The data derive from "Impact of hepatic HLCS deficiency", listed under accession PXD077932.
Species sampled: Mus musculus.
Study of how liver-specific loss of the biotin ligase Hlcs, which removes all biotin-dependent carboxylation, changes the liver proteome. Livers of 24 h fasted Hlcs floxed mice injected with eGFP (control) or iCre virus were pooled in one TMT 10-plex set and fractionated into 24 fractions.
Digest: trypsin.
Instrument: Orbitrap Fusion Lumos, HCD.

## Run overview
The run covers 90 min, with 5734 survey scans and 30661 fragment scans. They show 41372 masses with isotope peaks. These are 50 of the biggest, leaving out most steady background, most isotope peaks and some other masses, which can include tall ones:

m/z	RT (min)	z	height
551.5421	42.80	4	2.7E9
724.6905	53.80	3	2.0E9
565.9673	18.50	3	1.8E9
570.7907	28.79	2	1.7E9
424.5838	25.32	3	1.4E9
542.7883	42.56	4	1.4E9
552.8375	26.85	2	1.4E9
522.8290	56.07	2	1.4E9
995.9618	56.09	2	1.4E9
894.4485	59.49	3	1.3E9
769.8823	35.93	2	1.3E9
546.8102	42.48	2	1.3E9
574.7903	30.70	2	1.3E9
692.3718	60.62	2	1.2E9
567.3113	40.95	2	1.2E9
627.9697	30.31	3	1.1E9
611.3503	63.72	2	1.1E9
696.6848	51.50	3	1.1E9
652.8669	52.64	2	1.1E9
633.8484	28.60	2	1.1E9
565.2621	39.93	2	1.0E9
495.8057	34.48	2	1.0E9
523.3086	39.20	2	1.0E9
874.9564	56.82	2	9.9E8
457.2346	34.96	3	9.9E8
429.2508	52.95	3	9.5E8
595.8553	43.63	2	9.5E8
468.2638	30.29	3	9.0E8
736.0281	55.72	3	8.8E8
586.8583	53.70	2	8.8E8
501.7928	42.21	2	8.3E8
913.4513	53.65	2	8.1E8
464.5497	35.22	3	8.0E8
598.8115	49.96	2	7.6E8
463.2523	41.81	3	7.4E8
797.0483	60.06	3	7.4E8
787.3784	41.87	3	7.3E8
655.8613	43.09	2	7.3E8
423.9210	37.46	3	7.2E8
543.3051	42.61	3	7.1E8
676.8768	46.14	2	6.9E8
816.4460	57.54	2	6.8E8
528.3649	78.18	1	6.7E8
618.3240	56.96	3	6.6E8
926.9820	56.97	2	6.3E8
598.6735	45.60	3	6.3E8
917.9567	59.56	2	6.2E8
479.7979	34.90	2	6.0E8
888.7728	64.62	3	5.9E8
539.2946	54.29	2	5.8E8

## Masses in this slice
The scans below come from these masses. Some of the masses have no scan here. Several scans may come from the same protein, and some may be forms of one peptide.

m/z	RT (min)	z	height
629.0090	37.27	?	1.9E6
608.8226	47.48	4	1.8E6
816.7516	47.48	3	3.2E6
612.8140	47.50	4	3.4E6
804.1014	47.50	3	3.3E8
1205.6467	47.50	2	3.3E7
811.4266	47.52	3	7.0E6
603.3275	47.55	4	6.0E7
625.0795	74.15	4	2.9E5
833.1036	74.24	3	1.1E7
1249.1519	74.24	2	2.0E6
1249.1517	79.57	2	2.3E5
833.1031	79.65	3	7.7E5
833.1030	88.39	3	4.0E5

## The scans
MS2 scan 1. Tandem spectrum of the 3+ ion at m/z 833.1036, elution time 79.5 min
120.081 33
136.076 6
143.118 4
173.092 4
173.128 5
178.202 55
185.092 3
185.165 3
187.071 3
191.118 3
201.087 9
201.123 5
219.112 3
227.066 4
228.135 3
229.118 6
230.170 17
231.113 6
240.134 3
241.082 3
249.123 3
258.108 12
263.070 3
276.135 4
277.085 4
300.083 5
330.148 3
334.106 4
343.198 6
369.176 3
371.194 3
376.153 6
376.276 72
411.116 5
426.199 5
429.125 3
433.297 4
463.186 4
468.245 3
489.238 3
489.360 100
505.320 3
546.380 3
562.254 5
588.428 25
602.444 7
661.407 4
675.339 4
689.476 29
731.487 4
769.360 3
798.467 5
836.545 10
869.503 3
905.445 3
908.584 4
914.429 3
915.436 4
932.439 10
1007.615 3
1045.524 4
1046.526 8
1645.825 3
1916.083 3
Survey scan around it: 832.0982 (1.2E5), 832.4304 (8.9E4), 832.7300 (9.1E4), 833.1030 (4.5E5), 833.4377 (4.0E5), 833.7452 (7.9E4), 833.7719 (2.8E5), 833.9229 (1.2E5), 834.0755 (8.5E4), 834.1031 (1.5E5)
Suggested sequence: AEGISVEM(ox)VIVEDDSAFTVLK(tmt) - 0.99
Protein: Triokinase/FMN cyclase (Tkfc, Q8VC30)
Assigned peaks:
ion	m/z
immonium F	120.081
a2	173.092
internal IS-CO	173.128
internal EG	187.071
internal AF-CO	191.118
b2	201.087
internal IS	201.123
internal AF	219.112
internal VE	229.118
intact tag	230.170
internal FT-H2O	231.113
internal FT	249.123
b3	258.108
internal EM(ox)	277.085
a4	343.198
b4	371.194
internal VEM(ox)	376.153
y1	376.276
internal SVEM(ox)	463.186
internal EM(ox)VI	489.238
y2	489.360
y3	588.428
y4	689.476
y5	836.545
b9-H2O	914.429
b9-H2O isotope	915.436
b9	932.439
b10	1045.524

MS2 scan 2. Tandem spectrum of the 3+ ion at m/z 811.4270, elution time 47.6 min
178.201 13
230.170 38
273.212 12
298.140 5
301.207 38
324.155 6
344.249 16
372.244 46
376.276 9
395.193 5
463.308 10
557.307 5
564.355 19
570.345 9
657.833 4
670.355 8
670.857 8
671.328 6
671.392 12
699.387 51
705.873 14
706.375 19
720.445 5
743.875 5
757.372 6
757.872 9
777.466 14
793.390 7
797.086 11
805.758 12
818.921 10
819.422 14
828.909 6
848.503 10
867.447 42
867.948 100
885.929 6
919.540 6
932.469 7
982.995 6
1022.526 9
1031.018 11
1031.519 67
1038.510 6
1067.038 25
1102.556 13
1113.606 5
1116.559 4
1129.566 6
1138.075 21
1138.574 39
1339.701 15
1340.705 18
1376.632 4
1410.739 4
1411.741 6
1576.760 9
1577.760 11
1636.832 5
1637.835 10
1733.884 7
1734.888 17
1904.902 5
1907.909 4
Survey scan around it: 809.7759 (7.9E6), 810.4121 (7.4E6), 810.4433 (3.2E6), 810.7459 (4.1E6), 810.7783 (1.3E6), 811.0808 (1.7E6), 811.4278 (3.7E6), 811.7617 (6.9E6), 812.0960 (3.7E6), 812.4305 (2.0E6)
Suggested sequence: unknown

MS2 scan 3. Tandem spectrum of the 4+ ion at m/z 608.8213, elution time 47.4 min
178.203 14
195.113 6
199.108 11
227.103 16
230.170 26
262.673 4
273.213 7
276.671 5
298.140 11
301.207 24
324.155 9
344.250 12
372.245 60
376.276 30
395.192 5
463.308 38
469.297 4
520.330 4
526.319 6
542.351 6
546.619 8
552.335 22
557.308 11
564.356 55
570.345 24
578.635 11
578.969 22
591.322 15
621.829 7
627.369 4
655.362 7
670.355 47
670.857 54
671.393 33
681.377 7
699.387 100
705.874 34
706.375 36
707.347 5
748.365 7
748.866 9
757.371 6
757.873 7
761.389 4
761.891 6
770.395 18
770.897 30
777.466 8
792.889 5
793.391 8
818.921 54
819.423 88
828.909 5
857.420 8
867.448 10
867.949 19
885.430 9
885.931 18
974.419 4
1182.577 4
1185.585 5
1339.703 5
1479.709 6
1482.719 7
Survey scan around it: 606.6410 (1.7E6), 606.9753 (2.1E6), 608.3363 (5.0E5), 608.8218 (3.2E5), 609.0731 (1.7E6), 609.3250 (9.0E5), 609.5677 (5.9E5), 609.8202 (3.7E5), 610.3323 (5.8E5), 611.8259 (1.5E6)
Suggested sequence: (tmt)-AAPTEPPEAPEATAAGGVTSK(tmt) with a sodium ion in place of a proton (+21.982 Da); the site is not settled - 0.90
Protein: Triokinase/FMN cyclase (Tkfc, Q8VC30)
Assigned peaks:
ion	m/z
internal PP	195.113
internal PT	199.108
internal EP	227.103
intact tag	230.170
a1	273.213
internal PEA	298.140
b1	301.207
internal EPP	324.155
a2	344.250
b2	372.245
y1	376.276
internal PPEA	395.192
y2	463.308
b3	469.297
a4	542.351
b4-H2O	552.335
y3	564.356
b4	570.345
y11++	621.829
y12++	670.355
y12++ isotope	670.857
a5	671.393
b5-H2O	681.377
b5	699.387
y13++	705.874
y13++ isotope	706.375
y14-H2O++	761.389
y14-H2O++ isotope	761.891
y14++	770.395
y14++ isotope	770.897
y6	777.466
y15++	818.921
y15++ isotope	819.423
y16++	867.448
y16++ isotope	867.949
y12	1339.703

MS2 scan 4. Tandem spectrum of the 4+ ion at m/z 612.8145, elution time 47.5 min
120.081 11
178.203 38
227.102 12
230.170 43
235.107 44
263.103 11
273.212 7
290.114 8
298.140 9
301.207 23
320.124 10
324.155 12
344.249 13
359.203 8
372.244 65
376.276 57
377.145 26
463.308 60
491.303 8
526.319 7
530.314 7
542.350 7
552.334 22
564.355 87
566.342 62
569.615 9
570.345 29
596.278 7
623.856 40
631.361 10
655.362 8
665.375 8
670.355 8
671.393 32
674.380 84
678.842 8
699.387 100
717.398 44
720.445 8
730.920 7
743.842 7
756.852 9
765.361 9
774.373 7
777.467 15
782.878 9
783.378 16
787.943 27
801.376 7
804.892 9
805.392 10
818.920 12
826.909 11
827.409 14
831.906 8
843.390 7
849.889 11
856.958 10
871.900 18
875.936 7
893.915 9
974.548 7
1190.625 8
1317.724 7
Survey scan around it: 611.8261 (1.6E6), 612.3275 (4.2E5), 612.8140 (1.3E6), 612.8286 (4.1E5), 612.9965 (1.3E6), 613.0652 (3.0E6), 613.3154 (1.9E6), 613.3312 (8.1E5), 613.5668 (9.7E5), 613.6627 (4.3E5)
Compared with scan 3, this peptide measures about 15.97 Da heavier. Recurring here: scan 3's b1, b2, b4, b5, y1, y2, y3 and y6. Shifted by that mass, divided by the ion's charge: scan 3's y15++ to 826.909.
Suggested sequence: (tmt)-AAPTEPPEAPEATAAGGVTSK(tmt) with a calcium ion in place of two protons (+37.947 Da); the site is not settled - 0.90
Protein: Triokinase/FMN cyclase (Tkfc, Q8VC30)
Assigned peaks:
ion	m/z
intact tag	230.170
a1	273.212
internal PEA	298.140
b1	301.207
internal EPP	324.155
a2	344.249
b2	372.244
y1	376.276
y2	463.308
a4	542.350
b4-H2O	552.334
y3	564.355
b4	570.345
a5	671.393
b5	699.387
y5	720.445
y6	777.467
y15++	826.909
y15++ isotope	827.409
b10	1190.625

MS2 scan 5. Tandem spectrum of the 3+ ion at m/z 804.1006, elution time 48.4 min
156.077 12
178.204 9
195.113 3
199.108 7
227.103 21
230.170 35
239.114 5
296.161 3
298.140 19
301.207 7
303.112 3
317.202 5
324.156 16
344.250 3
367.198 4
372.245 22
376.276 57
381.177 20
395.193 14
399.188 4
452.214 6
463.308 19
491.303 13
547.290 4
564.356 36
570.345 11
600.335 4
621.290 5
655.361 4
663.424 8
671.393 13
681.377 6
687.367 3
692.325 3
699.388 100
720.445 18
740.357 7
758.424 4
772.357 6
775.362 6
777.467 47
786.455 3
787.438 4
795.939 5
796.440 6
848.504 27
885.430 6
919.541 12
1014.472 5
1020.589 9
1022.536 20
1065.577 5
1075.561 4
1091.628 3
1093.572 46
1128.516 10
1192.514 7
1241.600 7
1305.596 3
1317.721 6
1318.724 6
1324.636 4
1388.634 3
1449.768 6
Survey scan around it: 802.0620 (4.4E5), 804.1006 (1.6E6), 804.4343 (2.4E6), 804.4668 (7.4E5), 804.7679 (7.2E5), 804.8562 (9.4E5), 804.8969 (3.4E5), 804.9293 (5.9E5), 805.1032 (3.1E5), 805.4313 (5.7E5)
Against scan 3, the neutral mass is about 21.98 Da lighter. The peaks in common include scan 3's b1, b2, b4, b5, y1, y2, y3 and y6. Moved by the same mass: that scan's y12 to 1317.721.
Suggested sequence: (tmt)-AAPTEPPEAPEATAAGGVTSK(tmt) - 0.99
Protein: Triokinase/FMN cyclase (Tkfc, Q8VC30)
Assigned peaks:
ion	m/z
internal PP	195.113
internal PT	199.108
internal EP	227.103
intact tag	230.170
internal PEA	298.140
b1	301.207
internal EPP	324.156
a2	344.250
b2	372.245
y1	376.276
internal PPEA	395.193
internal APTE	399.188
y2	463.308
y3	564.356
b4	570.345
internal PPEAPE	621.290
y4	663.424
a5	671.393
b5-H2O	681.377
b5	699.388
y5	720.445
y6	777.467
b6	796.440
y7	848.504
y8	919.541
y9	1020.589
b8	1022.536
a9	1065.577
b9-H2O	1075.561
y10	1091.628
b9	1093.572
y12	1317.721
y12 isotope	1318.724

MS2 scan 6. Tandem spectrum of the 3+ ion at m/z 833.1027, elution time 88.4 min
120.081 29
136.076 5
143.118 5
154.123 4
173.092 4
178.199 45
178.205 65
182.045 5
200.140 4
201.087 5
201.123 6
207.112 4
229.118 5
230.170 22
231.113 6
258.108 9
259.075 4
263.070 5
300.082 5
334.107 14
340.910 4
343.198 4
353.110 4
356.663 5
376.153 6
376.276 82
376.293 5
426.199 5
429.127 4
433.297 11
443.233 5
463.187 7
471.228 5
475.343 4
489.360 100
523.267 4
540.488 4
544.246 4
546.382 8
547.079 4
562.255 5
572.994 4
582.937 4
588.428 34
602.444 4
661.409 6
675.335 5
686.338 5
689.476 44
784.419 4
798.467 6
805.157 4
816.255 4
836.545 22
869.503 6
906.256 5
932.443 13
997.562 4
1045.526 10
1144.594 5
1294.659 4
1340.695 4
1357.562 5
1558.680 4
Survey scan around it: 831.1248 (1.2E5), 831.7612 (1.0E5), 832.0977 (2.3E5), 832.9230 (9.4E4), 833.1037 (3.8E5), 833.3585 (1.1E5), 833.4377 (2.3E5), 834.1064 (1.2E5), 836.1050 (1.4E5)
The same precursor as scan 1, but 9 min later. Shared peaks include scan 1's b3, b9, b10, y1, y2, y3, y4 and y5.
Suggested sequence: AEGISVEM(ox)VIVEDDSAFTVLK(tmt) - 0.99
Protein: Triokinase/FMN cyclase (Tkfc, Q8VC30)
Assigned peaks:
ion	m/z
immonium F	120.081
a2	173.092
b2	201.087
internal IS	201.123
internal VE	229.118
intact tag	230.170
b3	258.108
internal VEM(ox)	376.153
y1	376.276
internal SVEM(ox)	463.187
y2	489.360
y3	588.428
b7	686.338
y4	689.476
y5	836.545
b9	932.443
b10	1045.526
b11	1144.594

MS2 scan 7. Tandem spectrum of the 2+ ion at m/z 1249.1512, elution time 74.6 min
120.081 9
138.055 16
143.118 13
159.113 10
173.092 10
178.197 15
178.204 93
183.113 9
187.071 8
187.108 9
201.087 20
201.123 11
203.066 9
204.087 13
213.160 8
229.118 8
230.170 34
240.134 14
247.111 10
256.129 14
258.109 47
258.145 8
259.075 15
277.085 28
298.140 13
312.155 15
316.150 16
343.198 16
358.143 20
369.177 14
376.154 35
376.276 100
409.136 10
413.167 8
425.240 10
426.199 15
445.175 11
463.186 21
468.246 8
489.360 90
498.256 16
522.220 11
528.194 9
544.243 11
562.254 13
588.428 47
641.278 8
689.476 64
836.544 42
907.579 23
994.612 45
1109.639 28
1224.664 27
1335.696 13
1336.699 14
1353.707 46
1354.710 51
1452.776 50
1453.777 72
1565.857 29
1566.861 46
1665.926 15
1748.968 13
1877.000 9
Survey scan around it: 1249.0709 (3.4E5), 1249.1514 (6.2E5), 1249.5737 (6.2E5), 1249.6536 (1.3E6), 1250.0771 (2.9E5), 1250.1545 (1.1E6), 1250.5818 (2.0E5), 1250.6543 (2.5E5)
Same neutral mass as scan 1, in a different charge state, but 5 min earlier. Recurring here: scan 1's b2, b3, y1, y2, y3, y4 and y5.
Suggested sequence: AEGISVEM(ox)VIVEDDSAFTVLK(tmt) - 0.99
Protein: Triokinase/FMN cyclase (Tkfc, Q8VC30)
Assigned peaks:
ion	m/z
immonium F	120.081
internal SV-CO	159.113
a2	173.092
internal IS-H2O	183.113
internal EG	187.071
internal SV	187.108
b2	201.087
internal IS	201.123
internal DS	203.066
internal VI	213.160
internal VE	229.118
intact tag	230.170
internal GIS-H2O	240.134
internal M(ox)V	247.111
b3	258.109
internal GIS	258.145
internal EM(ox)-H2O	259.075
internal EM(ox)	277.085
internal SVE-H2O	298.140
internal SVE	316.150
internal VEM(ox)-H2O	358.143
internal VEM(ox)	376.154
y1	376.276
internal SVEM(ox)	463.186
y2	489.360
y3	588.428
y4	689.476
y5	836.544
y6	907.579
y7	994.612
y8	1109.639
y9	1224.664
y10-H2O	1335.696
y10-H2O isotope	1336.699
y10	1353.707
y10 isotope	1354.710
y11	1452.776
y11 isotope	1453.777
y12	1565.857
y12 isotope	1566.861
y15-CH4SO	1877.000

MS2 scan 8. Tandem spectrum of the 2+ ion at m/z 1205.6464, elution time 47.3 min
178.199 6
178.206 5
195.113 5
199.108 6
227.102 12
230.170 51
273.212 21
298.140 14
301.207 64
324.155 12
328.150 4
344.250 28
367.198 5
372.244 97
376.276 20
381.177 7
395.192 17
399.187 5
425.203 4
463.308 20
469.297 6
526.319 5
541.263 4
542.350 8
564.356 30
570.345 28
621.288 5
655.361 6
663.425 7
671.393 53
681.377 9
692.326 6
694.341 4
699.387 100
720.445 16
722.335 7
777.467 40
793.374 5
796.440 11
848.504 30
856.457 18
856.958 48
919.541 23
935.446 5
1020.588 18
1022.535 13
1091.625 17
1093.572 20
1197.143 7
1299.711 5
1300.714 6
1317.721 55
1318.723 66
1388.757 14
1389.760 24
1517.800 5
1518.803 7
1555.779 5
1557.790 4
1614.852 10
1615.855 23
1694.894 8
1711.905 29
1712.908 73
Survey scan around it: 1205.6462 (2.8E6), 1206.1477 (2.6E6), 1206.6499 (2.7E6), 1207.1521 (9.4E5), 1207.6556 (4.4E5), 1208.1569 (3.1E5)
Same neutral mass as scan 5, at another charge. Recurring here: that scan's y4, y5, y6, y7, y8, y9, y10 and y12.
Suggested sequence: (tmt)-AAPTEPPEAPEATAAGGVTSK(tmt) - 0.99
Protein: Triokinase/FMN cyclase (Tkfc, Q8VC30)
Assigned peaks:
ion	m/z
internal PP	195.113
internal PT	199.108
internal EP	227.102
intact tag	230.170
a1	273.212
internal PEA	298.140
b1	301.207
internal EPP	324.155
internal PTE	328.150
a2	344.250
b2	372.244
y1	376.276
internal PPEA	395.192
internal APTE	399.187
internal PTEP	425.203
y2	463.308
b3	469.297
internal PEATAA	541.263
a4	542.350
y3	564.356
b4	570.345
internal PPEAPE	621.288
y4	663.425
a5	671.393
b5-H2O	681.377
b5	699.387
y5	720.445
y6	777.467
b6	796.440
y7	848.504
y16++	856.457
y8	919.541
y9	1020.588
b8	1022.535
y10	1091.625
b9	1093.572
p-NH3++	1197.143
y12-H2O	1299.711
y12-H2O isotope	1300.714
y12	1317.721
y12 isotope	1318.723
y13	1388.757
y13 isotope	1389.760
y14	1517.800
y14 isotope	1518.803
y15	1614.852
y16-NH3	1694.894
y16	1711.905

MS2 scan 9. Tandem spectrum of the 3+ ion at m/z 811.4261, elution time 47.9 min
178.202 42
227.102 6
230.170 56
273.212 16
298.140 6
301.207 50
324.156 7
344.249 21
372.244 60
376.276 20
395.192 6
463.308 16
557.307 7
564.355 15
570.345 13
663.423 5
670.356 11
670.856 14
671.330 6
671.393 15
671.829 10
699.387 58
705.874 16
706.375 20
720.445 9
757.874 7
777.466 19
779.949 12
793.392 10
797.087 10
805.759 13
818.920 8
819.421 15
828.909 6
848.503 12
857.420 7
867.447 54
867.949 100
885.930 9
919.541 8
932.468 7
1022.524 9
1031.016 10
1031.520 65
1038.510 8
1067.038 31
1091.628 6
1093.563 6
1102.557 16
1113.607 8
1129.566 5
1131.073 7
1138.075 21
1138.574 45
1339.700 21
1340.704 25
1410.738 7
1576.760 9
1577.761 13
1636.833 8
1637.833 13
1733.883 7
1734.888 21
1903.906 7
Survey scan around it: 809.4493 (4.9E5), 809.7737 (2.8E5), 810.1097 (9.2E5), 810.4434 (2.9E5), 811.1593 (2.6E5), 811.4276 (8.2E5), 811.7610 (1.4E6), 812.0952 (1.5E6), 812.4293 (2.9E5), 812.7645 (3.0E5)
Same neutral mass as scan 3, at another charge and at about the same time. Shared peaks include that scan's y2, y3, y6, y12, y12++, y13++, y15++ and y16++.
Suggested sequence: (tmt)-AAPTEPPEAPEATAAGGVTSK(tmt) with a sodium ion in place of a proton (+21.982 Da) (unlocalised) - 0.90
Protein: Triokinase/FMN cyclase (Tkfc, Q8VC30)
Assigned peaks:
ion	m/z
internal EP	227.102
intact tag	230.170
a1	273.212
internal PEA	298.140
b1	301.207
internal EPP	324.156
a2	344.249
b2	372.244
y1	376.276
internal PPEA	395.192
y2	463.308
y3	564.355
b4	570.345
y4	663.423
y12++	670.356
y12++ isotope	670.856
a5	671.393
b5	699.387
y13++	705.874
y13++ isotope	706.375
y5	720.445
y6	777.466
p-NH3+++	805.759
y15++	818.920
y15++ isotope	819.421
y7	848.503
y16++	867.447
y16++ isotope	867.949
y8	919.541
y19++	1031.016
y10	1091.628
b9	1093.563
y12	1339.700
y12 isotope	1340.704
y13	1410.738
y15	1636.833
y15 isotope	1637.833
y16	1733.883

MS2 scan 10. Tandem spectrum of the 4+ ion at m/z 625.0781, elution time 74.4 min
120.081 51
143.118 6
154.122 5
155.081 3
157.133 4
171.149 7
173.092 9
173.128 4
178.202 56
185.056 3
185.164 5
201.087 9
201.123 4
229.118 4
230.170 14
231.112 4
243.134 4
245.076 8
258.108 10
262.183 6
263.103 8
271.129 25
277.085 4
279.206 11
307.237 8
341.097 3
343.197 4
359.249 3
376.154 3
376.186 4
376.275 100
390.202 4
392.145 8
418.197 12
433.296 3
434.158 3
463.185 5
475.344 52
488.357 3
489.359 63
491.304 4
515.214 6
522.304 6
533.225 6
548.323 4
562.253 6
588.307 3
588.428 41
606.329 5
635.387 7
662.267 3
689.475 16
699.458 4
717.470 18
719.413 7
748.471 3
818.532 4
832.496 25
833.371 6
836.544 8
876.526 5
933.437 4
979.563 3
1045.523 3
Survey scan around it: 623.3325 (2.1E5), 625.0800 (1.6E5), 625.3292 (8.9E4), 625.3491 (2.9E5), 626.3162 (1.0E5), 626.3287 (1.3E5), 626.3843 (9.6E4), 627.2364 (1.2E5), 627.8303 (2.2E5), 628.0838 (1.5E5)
The same neutral mass as scan 6, in a different charge state, but 14 min earlier. Shared peaks include that scan's b2, b3, b10, y1, y2, y3, y4 and y5.
Suggested sequence: AEGISVEM(ox)VIVEDDSAFTVLK(tmt) - 0.90
Protein: Triokinase/FMN cyclase (Tkfc, Q8VC30)
Assigned peaks:
ion	m/z
immonium F	120.081
a2	173.092
internal IS-CO	173.128
b2	201.087
internal IS	201.123
internal VE	229.118
intact tag	230.170
internal ED	245.076
b3	258.108
internal EM(ox)	277.085
y1-NH3	359.249
internal VEM(ox)	376.154
y1	376.275
internal SVEM(ox)	463.185
y2	489.359
y3	588.428
y4	689.475
y5-H2O	818.532
b8	833.371
y5	836.544
b10	1045.523

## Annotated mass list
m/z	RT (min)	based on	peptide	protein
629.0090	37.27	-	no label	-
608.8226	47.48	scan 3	(tmt)-AAPTEPPEAPEATAAGGVTSK(tmt) plus a sodium ion in place of a proton (+21.982 Da), site not determined	Tkfc
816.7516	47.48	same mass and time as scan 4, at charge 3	(tmt)-AAPTEPPEAPEATAAGGVTSK(tmt) with a calcium ion in place of two protons (+37.947 Da) (unlocalised)	Tkfc
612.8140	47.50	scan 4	(tmt)-AAPTEPPEAPEATAAGGVTSK(tmt), carrying a calcium ion in place of two protons (+37.947 Da) at an undetermined site	Tkfc
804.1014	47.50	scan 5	(tmt)-AAPTEPPEAPEATAAGGVTSK(tmt)	Tkfc
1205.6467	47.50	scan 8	(tmt)-AAPTEPPEAPEATAAGGVTSK(tmt)	Tkfc
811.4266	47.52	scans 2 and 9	(tmt)-AAPTEPPEAPEATAAGGVTSK(tmt), carrying a sodium ion in place of a proton (+21.982 Da) at an undetermined site	Tkfc
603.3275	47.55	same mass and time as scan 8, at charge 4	(tmt)-AAPTEPPEAPEATAAGGVTSK(tmt)	Tkfc
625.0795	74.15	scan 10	AEGISVEM(ox)VIVEDDSAFTVLK(tmt)	Tkfc
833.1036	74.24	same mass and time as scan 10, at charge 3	AEGISVEM(ox)VIVEDDSAFTVLK(tmt)	Tkfc
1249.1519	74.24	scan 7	AEGISVEM(ox)VIVEDDSAFTVLK(tmt)	Tkfc
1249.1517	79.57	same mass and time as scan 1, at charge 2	AEGISVEM(ox)VIVEDDSAFTVLK(tmt)	Tkfc
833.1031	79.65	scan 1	AEGISVEM(ox)VIVEDDSAFTVLK(tmt)	Tkfc
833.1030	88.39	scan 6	AEGISVEM(ox)VIVEDDSAFTVLK(tmt)	Tkfc

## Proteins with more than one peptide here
- Scans 1, 3, 4, 5, 6, 7, 8, 9 and 10: 2 peptides of Triokinase/FMN cyclase (Tkfc, Q8VC30). These scans cover residues 127-147 and 352-372 of its 578 residues.